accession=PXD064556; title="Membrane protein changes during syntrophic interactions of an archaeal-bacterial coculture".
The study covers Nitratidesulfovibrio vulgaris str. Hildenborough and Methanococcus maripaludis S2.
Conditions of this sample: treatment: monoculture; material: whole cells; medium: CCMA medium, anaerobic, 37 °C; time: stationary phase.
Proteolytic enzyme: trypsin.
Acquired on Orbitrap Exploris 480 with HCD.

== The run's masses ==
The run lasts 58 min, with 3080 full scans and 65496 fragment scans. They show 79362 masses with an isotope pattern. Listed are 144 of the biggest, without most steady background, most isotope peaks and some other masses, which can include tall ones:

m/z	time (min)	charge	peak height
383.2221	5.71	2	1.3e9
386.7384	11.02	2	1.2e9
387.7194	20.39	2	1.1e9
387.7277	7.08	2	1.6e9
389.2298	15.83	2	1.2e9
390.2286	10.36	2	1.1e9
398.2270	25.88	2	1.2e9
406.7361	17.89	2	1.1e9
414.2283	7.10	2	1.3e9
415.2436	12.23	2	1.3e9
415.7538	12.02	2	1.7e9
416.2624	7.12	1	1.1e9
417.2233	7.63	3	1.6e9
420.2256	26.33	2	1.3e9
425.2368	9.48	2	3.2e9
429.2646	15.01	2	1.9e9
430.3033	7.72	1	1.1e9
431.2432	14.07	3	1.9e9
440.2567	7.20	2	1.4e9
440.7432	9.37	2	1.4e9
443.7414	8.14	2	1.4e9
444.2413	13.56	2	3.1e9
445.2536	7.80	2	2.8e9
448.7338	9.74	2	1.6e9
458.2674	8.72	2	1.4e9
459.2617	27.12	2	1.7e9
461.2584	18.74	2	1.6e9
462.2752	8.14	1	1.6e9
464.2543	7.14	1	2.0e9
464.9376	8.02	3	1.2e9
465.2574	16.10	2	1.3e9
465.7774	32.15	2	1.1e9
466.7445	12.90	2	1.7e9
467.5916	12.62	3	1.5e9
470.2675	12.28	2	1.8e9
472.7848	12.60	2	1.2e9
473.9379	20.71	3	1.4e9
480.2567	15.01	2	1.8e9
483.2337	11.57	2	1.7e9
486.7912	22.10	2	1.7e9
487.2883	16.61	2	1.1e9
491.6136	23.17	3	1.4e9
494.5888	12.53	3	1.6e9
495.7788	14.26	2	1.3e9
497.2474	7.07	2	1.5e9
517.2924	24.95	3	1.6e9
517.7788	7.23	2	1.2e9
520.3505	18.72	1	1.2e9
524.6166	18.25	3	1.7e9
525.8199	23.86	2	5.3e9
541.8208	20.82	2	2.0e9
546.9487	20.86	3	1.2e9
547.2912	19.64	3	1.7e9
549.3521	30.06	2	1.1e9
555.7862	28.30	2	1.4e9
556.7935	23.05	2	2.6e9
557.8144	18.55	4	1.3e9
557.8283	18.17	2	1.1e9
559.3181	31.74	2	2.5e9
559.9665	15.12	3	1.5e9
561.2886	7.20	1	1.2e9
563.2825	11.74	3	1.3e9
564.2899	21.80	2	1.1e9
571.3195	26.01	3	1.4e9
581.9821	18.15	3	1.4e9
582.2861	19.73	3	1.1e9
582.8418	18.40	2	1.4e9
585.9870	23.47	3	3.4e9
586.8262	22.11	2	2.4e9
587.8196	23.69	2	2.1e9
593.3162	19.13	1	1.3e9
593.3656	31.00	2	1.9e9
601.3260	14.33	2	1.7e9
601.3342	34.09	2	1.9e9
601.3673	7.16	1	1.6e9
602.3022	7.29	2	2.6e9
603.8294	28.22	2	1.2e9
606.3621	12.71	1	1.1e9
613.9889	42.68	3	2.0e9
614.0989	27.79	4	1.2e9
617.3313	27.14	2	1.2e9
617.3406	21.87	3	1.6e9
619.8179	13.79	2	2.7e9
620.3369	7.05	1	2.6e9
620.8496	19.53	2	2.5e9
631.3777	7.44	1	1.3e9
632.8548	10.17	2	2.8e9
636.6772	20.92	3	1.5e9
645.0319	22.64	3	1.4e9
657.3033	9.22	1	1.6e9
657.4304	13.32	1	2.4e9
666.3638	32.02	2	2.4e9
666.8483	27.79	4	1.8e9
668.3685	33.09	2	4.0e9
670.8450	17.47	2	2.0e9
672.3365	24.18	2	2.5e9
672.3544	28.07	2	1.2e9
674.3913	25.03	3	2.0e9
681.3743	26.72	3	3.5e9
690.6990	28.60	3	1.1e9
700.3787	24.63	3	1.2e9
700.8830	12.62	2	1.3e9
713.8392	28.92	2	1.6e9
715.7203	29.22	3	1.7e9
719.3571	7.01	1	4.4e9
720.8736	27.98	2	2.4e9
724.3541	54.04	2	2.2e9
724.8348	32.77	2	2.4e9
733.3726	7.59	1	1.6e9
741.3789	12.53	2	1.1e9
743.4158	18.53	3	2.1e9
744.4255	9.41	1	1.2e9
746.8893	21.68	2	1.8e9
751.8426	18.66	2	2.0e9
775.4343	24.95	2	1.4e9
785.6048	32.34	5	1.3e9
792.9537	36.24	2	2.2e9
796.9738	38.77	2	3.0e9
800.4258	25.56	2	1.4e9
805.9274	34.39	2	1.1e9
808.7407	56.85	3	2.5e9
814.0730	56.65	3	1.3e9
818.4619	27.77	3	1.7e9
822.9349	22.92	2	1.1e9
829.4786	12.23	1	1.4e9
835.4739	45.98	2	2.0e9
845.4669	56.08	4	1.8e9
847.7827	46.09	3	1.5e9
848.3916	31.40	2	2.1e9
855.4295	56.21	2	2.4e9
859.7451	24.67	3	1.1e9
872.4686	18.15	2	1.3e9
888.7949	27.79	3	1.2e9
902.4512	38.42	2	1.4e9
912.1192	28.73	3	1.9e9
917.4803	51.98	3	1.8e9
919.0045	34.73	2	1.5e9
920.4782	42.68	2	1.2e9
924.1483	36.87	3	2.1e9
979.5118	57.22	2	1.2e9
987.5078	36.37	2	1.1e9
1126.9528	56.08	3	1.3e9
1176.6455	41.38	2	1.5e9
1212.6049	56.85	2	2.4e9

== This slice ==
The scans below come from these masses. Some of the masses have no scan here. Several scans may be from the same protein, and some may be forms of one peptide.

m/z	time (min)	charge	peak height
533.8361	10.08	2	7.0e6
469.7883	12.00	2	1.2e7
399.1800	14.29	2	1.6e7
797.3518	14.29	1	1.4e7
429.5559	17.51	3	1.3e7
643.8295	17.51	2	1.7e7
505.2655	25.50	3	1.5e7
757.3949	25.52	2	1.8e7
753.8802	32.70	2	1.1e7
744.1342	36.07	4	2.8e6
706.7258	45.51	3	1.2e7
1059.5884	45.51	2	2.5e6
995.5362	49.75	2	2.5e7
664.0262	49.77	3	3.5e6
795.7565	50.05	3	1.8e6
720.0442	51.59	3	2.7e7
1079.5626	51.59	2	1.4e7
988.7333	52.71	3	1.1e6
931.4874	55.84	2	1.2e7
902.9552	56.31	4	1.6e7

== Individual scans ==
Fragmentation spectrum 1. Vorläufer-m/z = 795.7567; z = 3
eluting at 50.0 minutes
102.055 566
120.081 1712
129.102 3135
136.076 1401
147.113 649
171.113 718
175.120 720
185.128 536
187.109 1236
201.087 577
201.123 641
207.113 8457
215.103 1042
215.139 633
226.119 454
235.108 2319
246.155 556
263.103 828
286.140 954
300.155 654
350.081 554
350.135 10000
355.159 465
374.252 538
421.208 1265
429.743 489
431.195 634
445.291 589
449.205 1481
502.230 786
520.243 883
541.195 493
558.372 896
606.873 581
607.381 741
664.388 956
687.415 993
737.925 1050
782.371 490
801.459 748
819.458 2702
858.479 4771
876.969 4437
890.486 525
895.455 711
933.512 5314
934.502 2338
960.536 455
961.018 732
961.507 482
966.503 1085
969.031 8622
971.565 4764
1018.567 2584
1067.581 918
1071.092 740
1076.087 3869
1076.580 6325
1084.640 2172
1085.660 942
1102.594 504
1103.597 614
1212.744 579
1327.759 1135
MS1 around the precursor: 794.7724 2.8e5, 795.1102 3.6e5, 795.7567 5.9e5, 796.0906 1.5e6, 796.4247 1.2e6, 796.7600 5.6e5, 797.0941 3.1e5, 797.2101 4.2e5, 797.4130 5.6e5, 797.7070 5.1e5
Proposed sequence: SFDVALDYFDKILGNEIAKAR [secure, 99%]
Ion assignments: 102.055 (immonium E); 120.081 (immonium F); 136.076 (immonium Y); 171.113 (internal VA); 175.120 (y1); 185.128 (internal AL); 187.109 (internal DV-CO); 207.113 (a2); 215.103 (internal DV); 235.108 (b2); 246.155 (y2); 263.103 (internal FD); 286.140 (internal DVA); 300.155 (internal ALD); 350.135 (b3); 374.252 (y3); 421.208 (a4); 429.743 (y8++); 431.195 (b4-H2O); 445.291 (y4); 449.205 (b4); 502.230 (b5-H2O); 520.243 (b5); 541.195 (internal DYFD); 558.372 (y5); 606.873 (y11++); 664.388 (y12++); 687.415 (y6); 737.925 (y13++); 801.459 (y7); 819.458 (y14++); 858.479 (y8); 876.969 (y15++); 933.512 (y16++); 969.031 (y17++); 971.565 (y9); 1018.567 (y18++); 1076.087 (y19++); 1076.580 (y19++ iso1); 1084.640 (y10); 1212.744 (y11); 1327.759 (y12)

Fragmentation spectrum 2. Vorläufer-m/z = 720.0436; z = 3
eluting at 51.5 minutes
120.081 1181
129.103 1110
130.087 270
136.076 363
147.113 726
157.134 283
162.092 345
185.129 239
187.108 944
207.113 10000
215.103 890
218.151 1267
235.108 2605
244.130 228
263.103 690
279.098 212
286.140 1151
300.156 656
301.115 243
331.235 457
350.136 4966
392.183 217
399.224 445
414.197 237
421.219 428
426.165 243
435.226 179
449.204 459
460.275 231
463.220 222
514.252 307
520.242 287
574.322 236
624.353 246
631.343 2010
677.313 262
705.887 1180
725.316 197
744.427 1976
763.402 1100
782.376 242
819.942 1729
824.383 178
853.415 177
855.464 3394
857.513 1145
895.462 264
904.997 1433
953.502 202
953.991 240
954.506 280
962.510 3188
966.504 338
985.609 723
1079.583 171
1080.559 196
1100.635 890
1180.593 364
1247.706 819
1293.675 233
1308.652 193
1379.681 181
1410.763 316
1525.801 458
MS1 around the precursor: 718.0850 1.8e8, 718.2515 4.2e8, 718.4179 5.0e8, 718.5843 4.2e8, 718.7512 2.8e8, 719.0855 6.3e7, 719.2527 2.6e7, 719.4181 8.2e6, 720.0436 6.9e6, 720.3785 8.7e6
Against scan 1, the neutral mass is about 227.14 Da lighter. Recurring here: that scan's b2, b3, b4 and b5. Moved by the same mass: scan 1's y3 to 147.113 (y1 here), y4 to 218.151 (y2 here), y5 to 331.235 (y3 here), y6 to 460.275 (y4 here), y7 to 574.322 (y5 here).
Proposed sequence: SFDVALDYFDKILGNEIAK [secure, 99%]
Ion assignments: 120.081 (immonium F); 129.103 (y1-H2O); 130.087 (y1-NH3); 136.076 (immonium Y); 147.113 (y1); 157.134 (internal AL-CO); 185.129 (internal AL); 187.108 (internal DV-CO); 207.113 (a2); 215.103 (internal DV); 218.151 (y2); 235.108 (b2); 244.130 (internal DK); 263.103 (internal FD); 279.098 (internal DY); 286.140 (internal DVA); 300.156 (internal ALD); 301.115 (internal GNE); 331.235 (y3); 350.136 (b3); 392.183 (internal LDY); 399.224 (internal DVAL); 414.197 (internal LGNE); 426.165 (internal DYF); 449.204 (b4); 460.275 (y4); 463.220 (internal ALDY); 520.242 (b5); 574.322 (y5); 624.353 (y11++); 631.343 (y6); 705.887 (y12++); 744.427 (y7); 763.402 (y13++); 819.942 (y14++); 855.464 (y15++); 857.513 (y8); 904.997 (y16++); 953.502 (y17-H2O++); 953.991 (y17-NH3++); 962.510 (y17++); 985.609 (y9); 1100.635 (y10); 1247.706 (y11); 1410.763 (y12); 1525.801 (y13)

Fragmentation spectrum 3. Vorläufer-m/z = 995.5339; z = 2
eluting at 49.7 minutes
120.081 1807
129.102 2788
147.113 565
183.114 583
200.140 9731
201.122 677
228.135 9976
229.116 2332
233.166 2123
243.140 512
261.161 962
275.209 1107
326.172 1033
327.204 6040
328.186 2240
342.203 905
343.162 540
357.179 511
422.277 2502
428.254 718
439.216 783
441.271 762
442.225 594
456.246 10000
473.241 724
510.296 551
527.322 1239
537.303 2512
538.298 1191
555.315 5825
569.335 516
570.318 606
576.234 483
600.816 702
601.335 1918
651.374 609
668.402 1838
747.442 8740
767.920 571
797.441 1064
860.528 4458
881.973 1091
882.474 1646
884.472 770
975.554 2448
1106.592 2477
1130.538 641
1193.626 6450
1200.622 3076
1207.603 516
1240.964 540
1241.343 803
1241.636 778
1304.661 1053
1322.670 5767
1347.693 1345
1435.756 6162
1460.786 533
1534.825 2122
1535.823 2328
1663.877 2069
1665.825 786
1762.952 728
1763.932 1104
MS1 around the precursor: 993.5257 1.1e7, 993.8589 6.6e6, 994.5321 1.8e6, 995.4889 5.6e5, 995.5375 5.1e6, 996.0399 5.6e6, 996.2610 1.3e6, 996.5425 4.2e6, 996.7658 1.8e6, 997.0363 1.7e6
Proposed sequence: NIVEVLESMDLPIDFKK [secure, 99%]
Ion assignments: 120.081 (immonium F); 129.102 (y1-H2O); 147.113 (y1); 200.140 (a2); 228.135 (b2); 275.209 (y2); 326.172 (internal DLP); 327.204 (b3); 328.186 (internal VEV); 342.203 (internal IVE); 422.277 (y3); 428.254 (a4); 439.216 (b4-NH3); 441.271 (internal IVEV); 456.246 (b4); 473.241 (internal PIDF); 527.322 (a5); 537.303 (y4); 555.315 (b5); 601.335 (internal PIDFK); 651.374 (b6-NH3); 668.402 (b6); 747.442 (y6); 767.920 (y13++); 797.441 (b7); 860.528 (y7); 881.973 (y15++); 882.474 (y15++ iso1); 884.472 (b8); 975.554 (y8); 1106.592 (y9); 1130.538 (b10); 1193.626 (y10); 1304.661 (y11-H2O); 1322.670 (y11); 1435.756 (y12); 1534.825 (y13); 1535.823 (y13 iso1); 1663.877 (y14)

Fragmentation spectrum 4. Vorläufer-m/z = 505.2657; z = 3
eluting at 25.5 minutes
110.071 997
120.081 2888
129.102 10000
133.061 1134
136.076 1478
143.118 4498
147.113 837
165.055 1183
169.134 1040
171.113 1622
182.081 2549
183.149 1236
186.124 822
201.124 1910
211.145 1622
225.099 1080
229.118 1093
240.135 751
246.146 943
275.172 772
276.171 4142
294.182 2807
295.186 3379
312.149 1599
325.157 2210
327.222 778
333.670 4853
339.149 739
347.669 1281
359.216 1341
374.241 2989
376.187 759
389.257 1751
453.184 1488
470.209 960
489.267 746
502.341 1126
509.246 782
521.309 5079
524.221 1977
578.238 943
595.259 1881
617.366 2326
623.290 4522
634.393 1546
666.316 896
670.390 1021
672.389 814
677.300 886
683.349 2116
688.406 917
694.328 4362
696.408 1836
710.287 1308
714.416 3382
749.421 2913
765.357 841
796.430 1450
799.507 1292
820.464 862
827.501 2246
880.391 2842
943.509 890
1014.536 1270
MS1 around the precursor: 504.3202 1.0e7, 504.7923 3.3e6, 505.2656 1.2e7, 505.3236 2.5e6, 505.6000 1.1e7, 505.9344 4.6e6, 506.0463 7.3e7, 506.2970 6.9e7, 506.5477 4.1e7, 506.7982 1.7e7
Proposed sequence: AVSHNNAADLFKIN [secure, 99%]
Ion assignments: 110.071 (immonium H); 120.081 (immonium F); 133.061 (y1); 143.118 (a2); 171.113 (b2); 229.118 (y2-NH3); 240.135 (b3-H2O); 246.146 (y2); 312.149 (b6++); 347.669 (b7++); 374.241 (y3); 376.187 (internal DLF); 389.257 (internal LFK); 453.184 (internal SHNN); 502.341 (internal LFKI); 509.246 (b5); 521.309 (y4); 617.366 (y5-NH3); 623.290 (b6); 634.393 (y5); 677.300 (b7-NH3); 694.328 (b7); 749.421 (y6); 765.357 (b8); 820.464 (y7); 880.391 (b9)

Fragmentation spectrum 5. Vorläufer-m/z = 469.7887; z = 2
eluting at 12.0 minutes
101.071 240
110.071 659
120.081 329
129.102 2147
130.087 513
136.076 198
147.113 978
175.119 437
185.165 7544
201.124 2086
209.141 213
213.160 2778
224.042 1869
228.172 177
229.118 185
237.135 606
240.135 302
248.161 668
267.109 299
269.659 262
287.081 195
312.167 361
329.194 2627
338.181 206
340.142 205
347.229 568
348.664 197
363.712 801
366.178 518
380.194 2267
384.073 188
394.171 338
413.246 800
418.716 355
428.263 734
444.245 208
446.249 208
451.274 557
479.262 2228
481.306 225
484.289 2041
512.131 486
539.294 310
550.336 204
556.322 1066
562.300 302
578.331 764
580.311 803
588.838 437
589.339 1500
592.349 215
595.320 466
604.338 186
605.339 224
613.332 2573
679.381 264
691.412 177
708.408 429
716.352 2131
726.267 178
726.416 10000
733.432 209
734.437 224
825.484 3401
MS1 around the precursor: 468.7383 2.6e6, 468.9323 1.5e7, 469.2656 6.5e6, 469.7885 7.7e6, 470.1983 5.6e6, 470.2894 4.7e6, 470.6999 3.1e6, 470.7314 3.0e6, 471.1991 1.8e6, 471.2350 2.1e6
Proposed sequence: IVIEHVTK [secure, 99%]
Ion assignments: 110.071 (immonium H); 129.102 (y1-H2O); 130.087 (y1-NH3); 147.113 (y1); 185.165 (a2); 201.124 (internal VT); 209.141 (internal HV-CO); 213.160 (b2); 237.135 (internal HV); 248.161 (y2); 267.109 (internal EH); 338.181 (internal HVT); 347.229 (y3); 363.712 (y6++); 366.178 (internal EHV); 380.194 (internal IEH); 413.246 (y7++); 479.262 (internal VIEH); 484.289 (y4); 592.349 (b5); 595.320 (y5-H2O); 613.332 (y5); 691.412 (b6); 708.408 (y6-H2O); 726.416 (y6); 825.484 (y7)

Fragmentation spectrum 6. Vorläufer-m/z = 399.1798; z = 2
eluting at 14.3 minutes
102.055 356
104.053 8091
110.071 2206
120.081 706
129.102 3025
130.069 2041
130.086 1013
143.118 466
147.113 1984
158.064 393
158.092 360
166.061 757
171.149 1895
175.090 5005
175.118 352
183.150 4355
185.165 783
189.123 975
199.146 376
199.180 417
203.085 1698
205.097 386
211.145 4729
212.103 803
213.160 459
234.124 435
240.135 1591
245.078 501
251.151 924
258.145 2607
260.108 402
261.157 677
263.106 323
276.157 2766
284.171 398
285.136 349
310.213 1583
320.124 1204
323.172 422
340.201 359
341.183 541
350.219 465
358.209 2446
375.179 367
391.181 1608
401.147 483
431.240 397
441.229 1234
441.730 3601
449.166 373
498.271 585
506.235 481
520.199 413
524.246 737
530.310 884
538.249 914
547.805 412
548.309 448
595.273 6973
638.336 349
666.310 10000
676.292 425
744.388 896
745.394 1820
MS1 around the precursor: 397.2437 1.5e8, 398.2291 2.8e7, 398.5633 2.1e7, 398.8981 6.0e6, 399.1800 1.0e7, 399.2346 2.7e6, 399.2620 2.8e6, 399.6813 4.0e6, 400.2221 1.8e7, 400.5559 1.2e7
Proposed sequence: MAGFDEK [secure, 99%]
Ion assignments: 102.055 (immonium E); 104.053 (immonium M); 120.081 (immonium F); 129.102 (y1-H2O); 130.086 (y1-NH3); 147.113 (y1); 175.090 (a2); 203.085 (b2); 205.097 (internal GF); 245.078 (internal DE); 258.145 (y2-H2O); 260.108 (b3); 276.157 (y2); 320.124 (internal GFD); 391.181 (y3); 449.166 (internal GFDE); 538.249 (y4); 595.273 (y5); 666.310 (y6)

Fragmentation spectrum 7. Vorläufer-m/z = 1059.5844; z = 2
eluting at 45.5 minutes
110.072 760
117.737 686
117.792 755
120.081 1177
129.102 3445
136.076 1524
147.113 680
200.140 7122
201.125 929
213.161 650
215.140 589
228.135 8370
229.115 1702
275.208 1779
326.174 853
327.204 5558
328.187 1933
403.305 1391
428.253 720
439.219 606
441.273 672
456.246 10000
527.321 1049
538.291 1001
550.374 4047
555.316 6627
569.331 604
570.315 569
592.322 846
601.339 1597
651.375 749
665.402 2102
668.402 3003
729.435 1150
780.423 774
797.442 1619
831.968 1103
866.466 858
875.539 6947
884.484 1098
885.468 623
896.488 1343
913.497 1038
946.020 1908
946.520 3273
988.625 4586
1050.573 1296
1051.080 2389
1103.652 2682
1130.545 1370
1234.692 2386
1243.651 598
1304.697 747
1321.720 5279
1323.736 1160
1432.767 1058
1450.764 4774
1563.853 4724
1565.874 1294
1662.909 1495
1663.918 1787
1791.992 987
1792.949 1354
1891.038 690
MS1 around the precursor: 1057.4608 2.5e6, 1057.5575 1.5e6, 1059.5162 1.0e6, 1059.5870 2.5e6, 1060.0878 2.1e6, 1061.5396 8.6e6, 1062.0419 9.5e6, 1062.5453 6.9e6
Against scan 3, the neutral mass is about 128.10 Da heavier. Shared peaks include scan 3's b4, b5, b6, b7, b8, b10, y1 and y2. Shifted by that mass: scan 3's y3 to 550.374 (y4 here), y4 to 665.402 (y5 here), y6 to 875.539 (y7 here), y7 to 988.625 (y8 here), y8 to 1103.652 (y9 here).
Proposed sequence: NIVEVLESMDLPIDFKKK [secure, 99%]
Ion assignments: 120.081 (immonium F); 129.102 (y1-H2O); 147.113 (y1); 200.140 (a2); 213.161 (internal IV); 228.135 (b2); 275.208 (y2); 326.174 (internal DLP); 327.204 (b3); 328.187 (internal VEV); 403.305 (y3); 428.253 (a4); 439.219 (b4-NH3); 441.273 (internal IVEV); 456.246 (b4); 527.321 (a5); 538.291 (b5-NH3); 550.374 (y4); 555.316 (b5); 601.339 (internal PIDFK); 651.375 (b6-NH3); 665.402 (y5); 668.402 (b6); 729.435 (internal PIDFKK); 780.423 (b7-NH3); 797.442 (b7); 831.968 (y14++); 866.466 (b8-H2O); 875.539 (y7); 884.484 (b8); 896.488 (y15++); 946.020 (y16++); 946.520 (y16++ iso1); 988.625 (y8); 1050.573 (precursor-H2O++); 1051.080 (precursor-NH3++); 1103.652 (y9); 1130.545 (b10); 1234.692 (y10); 1304.697 (y11-NH3); 1321.720 (y11); 1432.767 (y12-H2O); 1450.764 (y12); 1563.853 (y13); 1662.909 (y14); 1663.918 (y14 iso1); 1891.038 (y16)

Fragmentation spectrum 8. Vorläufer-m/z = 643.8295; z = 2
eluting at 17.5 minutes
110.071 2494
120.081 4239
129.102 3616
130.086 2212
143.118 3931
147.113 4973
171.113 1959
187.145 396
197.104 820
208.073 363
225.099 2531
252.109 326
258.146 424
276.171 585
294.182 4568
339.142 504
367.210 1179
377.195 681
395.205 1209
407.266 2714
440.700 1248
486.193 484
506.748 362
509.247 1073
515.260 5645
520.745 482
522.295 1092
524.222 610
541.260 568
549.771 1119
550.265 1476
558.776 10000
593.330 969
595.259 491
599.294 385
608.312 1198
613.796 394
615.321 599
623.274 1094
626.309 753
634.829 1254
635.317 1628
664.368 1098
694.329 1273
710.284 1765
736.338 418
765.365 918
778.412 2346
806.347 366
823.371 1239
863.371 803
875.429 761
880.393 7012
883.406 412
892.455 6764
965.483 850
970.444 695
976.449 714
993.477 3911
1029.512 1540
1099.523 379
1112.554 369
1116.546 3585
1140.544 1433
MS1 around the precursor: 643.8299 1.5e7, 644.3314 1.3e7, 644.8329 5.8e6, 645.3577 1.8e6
Relative to scan 4, the neutral mass is about 227.13 Da lighter. Shared peaks include that scan's b2, b5, b7, b8 and b9. Shifted by that mass: that scan's y3 to 147.113 (y1 here), y4 to 294.182 (y2 here), y5 to 407.266 (y3 here), y6 to 522.295 (y4 here), y7 to 593.330 (y5 here).
Proposed sequence: AVSHNNAADLFK [secure, 99%]
Ion assignments: 110.071 (immonium H); 120.081 (immonium F); 129.102 (y1-H2O); 130.086 (y1-NH3); 143.118 (a2); 147.113 (y1); 171.113 (b2); 197.104 (internal SH-CO); 225.099 (internal SH); 252.109 (internal HN); 258.146 (b3); 276.171 (y2-H2O); 294.182 (y2); 339.142 (internal SHN); 367.210 (a4); 377.195 (b4-H2O); 395.205 (b4); 407.266 (y3); 440.700 (b9++); 506.748 (y9-NH3++); 509.247 (b5); 515.260 (y9++); 522.295 (y4); 549.771 (y10-H2O++); 550.265 (y10-NH3++); 558.776 (y10++); 593.330 (y5); 608.312 (y11++); 634.829 (precursor-H2O++); 635.317 (precursor-NH3++); 664.368 (y6); 694.329 (b7); 765.365 (b8); 778.412 (y7); 863.371 (b9-NH3); 875.429 (y8-NH3); 880.393 (b9); 892.455 (y8); 965.483 (a10); 976.449 (b10-NH3); 993.477 (b10); 1029.512 (y9); 1099.523 (y10-NH3); 1112.554 (a11); 1116.546 (y10); 1140.544 (b11)

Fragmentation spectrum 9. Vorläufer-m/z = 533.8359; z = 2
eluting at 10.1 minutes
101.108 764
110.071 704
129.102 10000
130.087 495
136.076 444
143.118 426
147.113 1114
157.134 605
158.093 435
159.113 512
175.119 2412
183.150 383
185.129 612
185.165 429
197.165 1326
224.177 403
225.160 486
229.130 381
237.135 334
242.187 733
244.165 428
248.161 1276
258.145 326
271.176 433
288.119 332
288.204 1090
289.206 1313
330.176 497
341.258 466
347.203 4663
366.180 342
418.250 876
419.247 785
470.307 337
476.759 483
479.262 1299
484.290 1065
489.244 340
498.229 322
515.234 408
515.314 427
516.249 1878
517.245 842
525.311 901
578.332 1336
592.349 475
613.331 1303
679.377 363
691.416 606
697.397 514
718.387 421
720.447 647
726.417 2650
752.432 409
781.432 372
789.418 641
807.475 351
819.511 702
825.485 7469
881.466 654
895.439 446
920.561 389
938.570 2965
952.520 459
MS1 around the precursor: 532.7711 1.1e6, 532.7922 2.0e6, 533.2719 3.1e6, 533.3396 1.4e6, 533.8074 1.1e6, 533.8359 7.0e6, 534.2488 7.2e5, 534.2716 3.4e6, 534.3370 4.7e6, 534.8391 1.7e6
Relative to scan 5, this peptide measures about 128.09 Da heavier. The peaks in common include scan 5's y1, y2, y4, y5, y6 and y7. Moved by the same mass: that scan's b2 to 341.258 (b3 here), b5 to 720.447 (b6 here), b6 to 819.511 (b7 here).
Proposed sequence: KIVIEHVTK [secure, 99%]
Ion assignments: 101.108 (a1); 110.071 (immonium H); 129.102 (y1-H2O); 130.087 (y1-NH3); 147.113 (y1); 224.177 (b2-H2O); 225.160 (b2-NH3); 242.187 (b2); 248.161 (y2); 341.258 (b3); 366.180 (internal EHV); 479.262 (internal VIEH); 484.290 (y4); 613.331 (y5); 720.447 (b6); 726.417 (y6); 807.475 (y7-H2O); 819.511 (b7); 825.485 (y7); 920.561 (b8); 938.570 (y8)

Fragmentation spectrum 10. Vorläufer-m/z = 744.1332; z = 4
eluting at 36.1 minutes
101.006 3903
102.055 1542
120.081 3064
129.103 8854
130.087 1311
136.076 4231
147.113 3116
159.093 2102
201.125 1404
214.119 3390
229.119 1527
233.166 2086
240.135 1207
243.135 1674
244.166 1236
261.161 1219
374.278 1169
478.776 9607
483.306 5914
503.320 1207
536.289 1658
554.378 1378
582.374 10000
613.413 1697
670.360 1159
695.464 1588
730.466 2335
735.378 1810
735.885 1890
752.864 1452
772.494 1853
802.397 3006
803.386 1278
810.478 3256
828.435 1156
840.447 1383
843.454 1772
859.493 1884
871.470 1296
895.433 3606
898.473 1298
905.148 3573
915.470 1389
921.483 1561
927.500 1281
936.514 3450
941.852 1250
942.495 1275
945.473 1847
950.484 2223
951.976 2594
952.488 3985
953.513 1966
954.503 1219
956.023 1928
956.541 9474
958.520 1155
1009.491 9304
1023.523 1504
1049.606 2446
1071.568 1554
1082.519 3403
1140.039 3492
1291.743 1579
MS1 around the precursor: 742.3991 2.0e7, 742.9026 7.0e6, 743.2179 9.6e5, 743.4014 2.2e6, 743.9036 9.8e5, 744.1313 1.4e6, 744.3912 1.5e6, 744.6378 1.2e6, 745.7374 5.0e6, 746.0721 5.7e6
Proposed sequence: unassigned

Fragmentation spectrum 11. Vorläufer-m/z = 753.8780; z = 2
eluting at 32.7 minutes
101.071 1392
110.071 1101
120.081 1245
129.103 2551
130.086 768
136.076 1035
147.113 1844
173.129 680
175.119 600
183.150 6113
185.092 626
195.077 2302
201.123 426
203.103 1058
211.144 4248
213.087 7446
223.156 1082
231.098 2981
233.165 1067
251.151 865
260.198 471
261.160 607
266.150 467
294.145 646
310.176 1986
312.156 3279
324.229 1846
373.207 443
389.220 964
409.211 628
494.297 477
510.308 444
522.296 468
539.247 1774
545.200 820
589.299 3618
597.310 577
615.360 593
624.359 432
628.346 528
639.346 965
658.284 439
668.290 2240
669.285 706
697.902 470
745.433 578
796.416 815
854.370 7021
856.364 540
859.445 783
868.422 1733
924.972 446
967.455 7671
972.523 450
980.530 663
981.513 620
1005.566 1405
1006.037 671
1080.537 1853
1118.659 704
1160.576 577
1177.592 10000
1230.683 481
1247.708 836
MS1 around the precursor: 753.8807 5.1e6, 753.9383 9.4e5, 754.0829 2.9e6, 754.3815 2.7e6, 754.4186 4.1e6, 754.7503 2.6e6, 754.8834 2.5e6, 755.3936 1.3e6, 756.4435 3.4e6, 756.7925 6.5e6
Proposed sequence: ETVPIIWENDYK [secure, 99%]
Ion assignments: 129.103 (y1-H2O); 130.086 (y1-NH3); 136.076 (immonium Y); 147.113 (y1); 173.129 (internal TV-CO); 183.150 (internal PI-CO); 201.123 (internal TV); 203.103 (a2); 211.144 (internal PI); 213.087 (b2-H2O); 231.098 (b2); 310.176 (y2); 312.156 (b3-H2O); 324.229 (internal PII); 409.211 (b4-H2O); 510.308 (internal PIIW); 522.296 (b5-H2O); 539.247 (y4); 545.200 (internal WEND); 589.299 (y9++); 668.290 (y5); 854.370 (y6); 967.455 (y7); 1080.537 (y8); 1177.592 (y9)

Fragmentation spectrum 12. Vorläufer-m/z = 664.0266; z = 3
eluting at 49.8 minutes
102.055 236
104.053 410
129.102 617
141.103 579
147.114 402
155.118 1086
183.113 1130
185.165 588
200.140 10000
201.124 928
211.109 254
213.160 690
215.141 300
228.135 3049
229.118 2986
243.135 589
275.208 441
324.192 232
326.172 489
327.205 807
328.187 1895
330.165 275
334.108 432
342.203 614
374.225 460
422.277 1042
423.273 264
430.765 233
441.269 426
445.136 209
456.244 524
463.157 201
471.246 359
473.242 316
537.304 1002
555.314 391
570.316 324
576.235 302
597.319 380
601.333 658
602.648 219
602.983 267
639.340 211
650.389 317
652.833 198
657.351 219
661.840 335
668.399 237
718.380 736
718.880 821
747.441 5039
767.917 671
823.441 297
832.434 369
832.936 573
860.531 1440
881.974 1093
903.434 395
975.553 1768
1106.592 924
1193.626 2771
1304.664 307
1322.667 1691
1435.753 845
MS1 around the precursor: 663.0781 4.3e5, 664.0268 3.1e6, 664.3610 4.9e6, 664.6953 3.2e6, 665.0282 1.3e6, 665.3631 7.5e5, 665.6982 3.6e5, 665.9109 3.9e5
Same neutral mass as scan 3, at another charge and at about the same time. Recurring here: that scan's y7, y8, y9, y10, y11, y12, y13++ and y15++.
Proposed sequence: NIVEVLESMDLPIDFKK [secure, 99%]
Ion assignments: 102.055 (immonium E); 104.053 (immonium M); 129.102 (y1-H2O); 147.114 (y1); 185.165 (internal IV-CO); 200.140 (a2); 201.124 (internal VE-CO); 211.109 (b2-NH3); 213.160 (internal IV); 215.141 (internal LE-CO); 228.135 (b2); 229.118 (internal VE); 243.135 (internal LE); 275.208 (y2); 324.192 (internal IVE-H2O); 326.172 (internal DLP); 327.205 (b3); 328.187 (internal VEV); 330.165 (internal LES); 334.108 (internal SMD); 342.203 (internal IVE); 374.225 (y6++); 422.277 (y3); 430.765 (y7++); 441.269 (internal IVEV); 456.244 (b4); 471.246 (internal EVLE); 473.242 (internal PIDF); 537.304 (y4); 555.314 (b5); 597.319 (y10++); 601.333 (internal PIDFK); 650.389 (y5); 652.833 (y11-H2O++); 661.840 (y11++); 668.399 (b6); 718.380 (y12++); 718.880 (y12++ iso1); 747.441 (y6); 767.917 (y13++); 832.434 (y14++); 832.936 (y14++ iso1); 860.531 (y7); 881.974 (y15++); 975.553 (y8); 1106.592 (y9); 1193.626 (y10); 1304.664 (y11-H2O); 1322.667 (y11); 1435.753 (y12)

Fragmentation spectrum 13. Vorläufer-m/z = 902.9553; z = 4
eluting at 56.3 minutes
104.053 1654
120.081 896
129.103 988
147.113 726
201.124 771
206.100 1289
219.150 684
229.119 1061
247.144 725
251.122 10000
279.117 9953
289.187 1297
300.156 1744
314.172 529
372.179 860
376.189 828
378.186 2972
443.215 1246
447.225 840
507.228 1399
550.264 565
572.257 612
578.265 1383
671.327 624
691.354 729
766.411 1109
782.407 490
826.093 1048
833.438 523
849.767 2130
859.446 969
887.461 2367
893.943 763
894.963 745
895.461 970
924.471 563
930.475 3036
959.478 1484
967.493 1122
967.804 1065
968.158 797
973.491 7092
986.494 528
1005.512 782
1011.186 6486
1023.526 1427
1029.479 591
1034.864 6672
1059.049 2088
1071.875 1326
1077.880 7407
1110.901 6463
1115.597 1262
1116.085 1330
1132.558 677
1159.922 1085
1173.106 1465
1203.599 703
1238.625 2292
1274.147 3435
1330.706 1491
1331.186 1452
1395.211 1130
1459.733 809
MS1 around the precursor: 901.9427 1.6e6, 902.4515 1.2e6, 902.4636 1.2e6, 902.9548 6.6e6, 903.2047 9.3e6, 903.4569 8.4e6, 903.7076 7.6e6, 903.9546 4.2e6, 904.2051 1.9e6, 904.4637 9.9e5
Proposed sequence: unidentified

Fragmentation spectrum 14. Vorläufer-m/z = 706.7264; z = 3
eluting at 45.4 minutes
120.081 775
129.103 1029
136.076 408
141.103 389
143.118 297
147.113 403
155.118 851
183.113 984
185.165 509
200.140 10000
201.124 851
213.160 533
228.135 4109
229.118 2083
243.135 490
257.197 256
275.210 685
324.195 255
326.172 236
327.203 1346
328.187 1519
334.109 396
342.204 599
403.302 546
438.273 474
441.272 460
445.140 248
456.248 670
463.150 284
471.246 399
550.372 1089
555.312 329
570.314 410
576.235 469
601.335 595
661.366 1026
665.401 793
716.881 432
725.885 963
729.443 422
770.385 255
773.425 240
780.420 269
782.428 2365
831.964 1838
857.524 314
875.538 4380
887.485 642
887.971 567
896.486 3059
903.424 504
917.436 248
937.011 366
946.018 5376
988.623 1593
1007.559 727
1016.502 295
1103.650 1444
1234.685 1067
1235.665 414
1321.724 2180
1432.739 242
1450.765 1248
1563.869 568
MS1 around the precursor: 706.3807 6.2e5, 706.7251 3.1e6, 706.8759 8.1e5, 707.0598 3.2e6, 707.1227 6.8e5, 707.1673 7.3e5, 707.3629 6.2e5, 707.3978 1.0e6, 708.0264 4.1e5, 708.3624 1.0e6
The same neutral mass as scan 7, in a different charge state and at about the same time. Shared peaks include scan 7's y8, y9, y10, y11, y12, y14++, y15++ and y16++.
Proposed sequence: NIVEVLESMDLPIDFKKK [secure, 99%]
Ion assignments: 120.081 (immonium F); 129.103 (y1-H2O); 147.113 (y1); 185.165 (internal IV-CO); 200.140 (a2); 201.124 (internal VE-CO); 213.160 (internal IV); 228.135 (b2); 229.118 (internal VE); 243.135 (internal LE); 257.197 (y2-H2O); 275.210 (y2); 324.195 (y5-H2O++); 326.172 (internal DLP); 327.203 (b3); 328.187 (internal VEV); 334.109 (internal SMD); 342.204 (internal IVE); 403.302 (y3); 438.273 (y7++); 441.272 (internal IVEV); 456.248 (b4); 463.150 (internal ESMD); 471.246 (internal EVLE); 550.372 (y4); 555.312 (b5); 601.335 (internal PIDFK); 661.366 (y11++); 665.401 (y5); 716.881 (y12-H2O++); 725.885 (y12++); 773.425 (y13-H2O++); 780.420 (b7-NH3); 782.428 (y13++); 831.964 (y14++); 857.524 (y7-H2O); 875.538 (y7); 887.485 (y15-H2O++); 887.971 (y15-NH3++); 896.486 (y15++); 937.011 (y16-H2O++); 946.018 (y16++); 988.623 (y8); 1103.650 (y9); 1234.685 (y10); 1321.724 (y11); 1450.765 (y12)

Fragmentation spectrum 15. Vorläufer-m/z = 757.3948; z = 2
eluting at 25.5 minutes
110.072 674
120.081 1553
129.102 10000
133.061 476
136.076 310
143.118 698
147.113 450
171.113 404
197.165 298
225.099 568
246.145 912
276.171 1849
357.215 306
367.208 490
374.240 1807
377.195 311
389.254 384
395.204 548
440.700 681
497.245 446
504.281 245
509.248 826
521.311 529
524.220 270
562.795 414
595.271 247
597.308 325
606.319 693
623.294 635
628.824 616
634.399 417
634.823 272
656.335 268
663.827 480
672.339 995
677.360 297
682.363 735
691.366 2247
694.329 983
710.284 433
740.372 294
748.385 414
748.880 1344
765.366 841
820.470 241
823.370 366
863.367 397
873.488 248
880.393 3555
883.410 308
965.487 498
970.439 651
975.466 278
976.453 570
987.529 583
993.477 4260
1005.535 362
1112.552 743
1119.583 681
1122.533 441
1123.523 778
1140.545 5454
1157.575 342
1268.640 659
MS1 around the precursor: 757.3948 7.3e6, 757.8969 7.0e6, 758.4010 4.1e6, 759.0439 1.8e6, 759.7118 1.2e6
Same neutral mass as scan 4, at another charge and at about the same time. Recurring here: that scan's b7, b8, b9, y1, y2, y3, y4 and y5.
Proposed sequence: AVSHNNAADLFKIN [secure, 99%]
Ion assignments: 110.072 (immonium H); 120.081 (immonium F); 133.061 (y1); 143.118 (a2); 171.113 (b2); 225.099 (internal SH); 246.145 (y2); 276.171 (internal FK); 357.215 (y3-NH3); 367.208 (a4); 374.240 (y3); 377.195 (b4-H2O); 389.254 (internal LFK); 395.204 (b4); 440.700 (b9++); 497.245 (b10++); 504.281 (y4-NH3); 509.248 (b5); 521.311 (y4); 623.294 (b6); 628.824 (y11++); 634.399 (y5); 634.823 (b12++); 663.827 (y12-NH3++); 672.339 (y12++); 682.363 (b13-H2O++); 691.366 (b13++); 694.329 (b7); 748.385 (precursor-H2O++); 748.880 (precursor-NH3++); 765.366 (b8); 863.367 (b9-NH3); 873.488 (y8-H2O); 880.393 (b9); 965.487 (a10); 975.466 (b10-H2O); 976.453 (b10-NH3); 987.529 (y9-H2O); 993.477 (b10); 1005.535 (y9); 1112.552 (a11); 1119.583 (y10); 1122.533 (b11-H2O); 1123.523 (b11-NH3); 1140.545 (b11); 1268.640 (b12)

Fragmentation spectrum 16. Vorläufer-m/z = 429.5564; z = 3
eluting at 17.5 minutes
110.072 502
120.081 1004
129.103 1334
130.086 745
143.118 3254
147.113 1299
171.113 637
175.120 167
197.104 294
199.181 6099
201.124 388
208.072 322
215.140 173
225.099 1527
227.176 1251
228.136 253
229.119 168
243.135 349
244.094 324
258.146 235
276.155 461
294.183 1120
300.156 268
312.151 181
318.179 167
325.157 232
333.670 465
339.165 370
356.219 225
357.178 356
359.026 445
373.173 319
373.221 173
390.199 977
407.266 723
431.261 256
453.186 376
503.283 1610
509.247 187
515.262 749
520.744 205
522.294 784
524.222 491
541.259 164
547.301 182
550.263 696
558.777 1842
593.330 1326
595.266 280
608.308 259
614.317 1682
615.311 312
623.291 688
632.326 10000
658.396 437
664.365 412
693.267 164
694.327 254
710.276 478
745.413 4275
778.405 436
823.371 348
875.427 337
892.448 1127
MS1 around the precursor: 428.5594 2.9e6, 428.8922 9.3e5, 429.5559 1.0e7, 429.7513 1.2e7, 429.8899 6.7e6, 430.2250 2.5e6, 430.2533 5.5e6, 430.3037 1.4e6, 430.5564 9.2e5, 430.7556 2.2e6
Same neutral mass as scan 8, in a different charge state and at about the same time. Recurring here: that scan's y4, y5, y6, y7, y8, y9++, y10++ and y11++.
Proposed sequence: AVSHNNAADLFK [secure, 99%]
Ion assignments: 110.072 (immonium H); 120.081 (immonium F); 129.103 (y1-H2O); 130.086 (y1-NH3); 143.118 (a2); 147.113 (y1); 171.113 (b2); 258.146 (b3); 294.183 (y2); 300.156 (internal ADL); 312.151 (b6++); 407.266 (y3); 453.186 (internal SHNN); 509.247 (b5); 515.262 (y9++); 522.294 (y4); 550.263 (y10-NH3++); 558.777 (y10++); 593.330 (y5); 608.308 (y11++); 623.291 (b6); 664.365 (y6); 694.327 (b7); 778.405 (y7); 875.427 (y8-NH3); 892.448 (y8)

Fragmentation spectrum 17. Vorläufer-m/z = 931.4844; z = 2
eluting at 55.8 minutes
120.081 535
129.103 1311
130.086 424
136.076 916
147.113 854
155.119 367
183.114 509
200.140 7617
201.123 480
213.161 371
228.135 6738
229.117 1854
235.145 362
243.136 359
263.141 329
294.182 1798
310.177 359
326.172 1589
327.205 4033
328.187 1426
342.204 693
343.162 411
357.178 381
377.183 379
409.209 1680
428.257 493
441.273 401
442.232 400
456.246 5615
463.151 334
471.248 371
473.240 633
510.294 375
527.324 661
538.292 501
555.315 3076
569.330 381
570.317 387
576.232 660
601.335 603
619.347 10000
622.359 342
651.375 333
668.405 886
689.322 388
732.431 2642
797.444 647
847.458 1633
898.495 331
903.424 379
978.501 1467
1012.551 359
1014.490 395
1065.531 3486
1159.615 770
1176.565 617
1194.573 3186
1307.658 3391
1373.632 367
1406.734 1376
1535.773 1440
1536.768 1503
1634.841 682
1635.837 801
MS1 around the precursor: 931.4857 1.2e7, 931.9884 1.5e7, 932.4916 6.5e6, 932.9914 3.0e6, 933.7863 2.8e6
Against scan 3, the neutral mass is about 128.10 Da lighter. Recurring here: that scan's b2, b3, b4, b5, b6, b7 and y1. Moved by the same mass: that scan's y3 to 294.182 (y2 here), y4 to 409.209 (y3 here), y6 to 619.347 (y5 here), y7 to 732.431 (y6 here), y8 to 847.458 (y7 here).
Proposed sequence: NIVEVLESMDLPIDFK [secure, 99%]
Ion assignments: 120.081 (immonium F); 129.103 (y1-H2O); 130.086 (y1-NH3); 147.113 (y1); 200.140 (a2); 201.123 (internal VE-CO); 213.161 (internal IV); 228.135 (b2); 229.117 (internal VE); 243.136 (internal LE); 294.182 (y2); 310.177 (b3-NH3); 326.172 (internal DLP); 327.205 (b3); 328.187 (internal VEV); 342.204 (internal IVE); 409.209 (y3); 441.273 (internal IVEV); 456.246 (b4); 463.151 (internal ESMD); 471.248 (internal EVLE); 473.240 (internal PIDF); 527.324 (a5); 538.292 (b5-NH3); 555.315 (b5); 601.335 (y5-H2O); 619.347 (y5); 651.375 (b6-NH3); 668.405 (b6); 732.431 (y6); 797.444 (b7); 847.458 (y7); 978.501 (y8); 1065.531 (y9); 1176.565 (y10-H2O); 1194.573 (y10); 1307.658 (y11); 1406.734 (y12); 1535.773 (y13); 1536.768 (y13 iso1); 1634.841 (y14); 1635.837 (y14 iso1)

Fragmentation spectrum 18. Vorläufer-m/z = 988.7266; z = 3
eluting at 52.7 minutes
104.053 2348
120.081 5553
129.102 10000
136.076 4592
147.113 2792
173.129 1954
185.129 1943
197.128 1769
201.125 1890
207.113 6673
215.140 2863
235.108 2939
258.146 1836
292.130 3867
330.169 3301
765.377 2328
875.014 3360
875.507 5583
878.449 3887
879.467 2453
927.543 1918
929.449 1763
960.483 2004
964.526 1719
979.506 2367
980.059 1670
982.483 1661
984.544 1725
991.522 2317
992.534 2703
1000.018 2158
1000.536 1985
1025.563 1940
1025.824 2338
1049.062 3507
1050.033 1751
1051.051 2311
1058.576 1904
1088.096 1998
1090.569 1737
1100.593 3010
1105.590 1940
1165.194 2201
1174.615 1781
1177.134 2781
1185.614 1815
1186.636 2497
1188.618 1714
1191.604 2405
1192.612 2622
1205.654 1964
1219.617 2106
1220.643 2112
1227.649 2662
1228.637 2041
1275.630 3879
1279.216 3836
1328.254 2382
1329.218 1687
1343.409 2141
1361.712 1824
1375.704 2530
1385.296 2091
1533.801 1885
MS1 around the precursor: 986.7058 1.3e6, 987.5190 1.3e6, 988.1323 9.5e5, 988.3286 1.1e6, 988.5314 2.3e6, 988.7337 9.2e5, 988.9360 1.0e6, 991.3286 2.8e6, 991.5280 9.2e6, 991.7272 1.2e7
Proposed sequence: no reliable match

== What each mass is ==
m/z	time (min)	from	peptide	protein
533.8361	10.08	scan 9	KIVIEHVTK	Uncharacterized protein (Q6M040)
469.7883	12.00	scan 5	IVIEHVTK	Uncharacterized protein (Q6M040)
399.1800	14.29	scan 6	MAGFDEK	Uncharacterized protein (Q6M040)
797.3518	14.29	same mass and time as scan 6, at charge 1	MAGFDEK	Uncharacterized protein (Q6M040)
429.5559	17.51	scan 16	AVSHNNAADLFK	Uncharacterized protein (Q6M040)
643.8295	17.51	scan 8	AVSHNNAADLFK	Uncharacterized protein (Q6M040)
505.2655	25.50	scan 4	AVSHNNAADLFKIN	Uncharacterized protein (Q6M040)
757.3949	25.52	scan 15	AVSHNNAADLFKIN	Uncharacterized protein (Q6M040)
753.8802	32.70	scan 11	ETVPIIWENDYK	Uncharacterized protein (Q6M040)
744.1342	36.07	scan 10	not assigned	-
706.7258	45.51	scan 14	NIVEVLESMDLPIDFKKK	Uncharacterized protein (Q6M040)
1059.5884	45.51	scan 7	NIVEVLESMDLPIDFKKK	Uncharacterized protein (Q6M040)
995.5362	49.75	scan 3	NIVEVLESMDLPIDFKK	Uncharacterized protein (Q6M040)
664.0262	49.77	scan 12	NIVEVLESMDLPIDFKK	Uncharacterized protein (Q6M040)
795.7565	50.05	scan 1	SFDVALDYFDKILGNEIAKAR	Uncharacterized protein (Q6M040)
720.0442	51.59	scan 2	SFDVALDYFDKILGNEIAK	Uncharacterized protein (Q6M040)
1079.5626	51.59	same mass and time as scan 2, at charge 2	SFDVALDYFDKILGNEIAK	Uncharacterized protein (Q6M040)
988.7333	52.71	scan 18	not assigned	-
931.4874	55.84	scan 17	NIVEVLESMDLPIDFK	Uncharacterized protein (Q6M040)
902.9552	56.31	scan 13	not assigned	-

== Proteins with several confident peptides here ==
- Scans 1, 2, 3, 4, 5, 6, 7, 8, 9, 11, 12, 14, 15, 16 and 17: 11 peptides of Uncharacterized protein (MMP0432, Q6M040). These scans cover residues 38-58, 141-178, 230-236 and 240-253 of its 253 residues.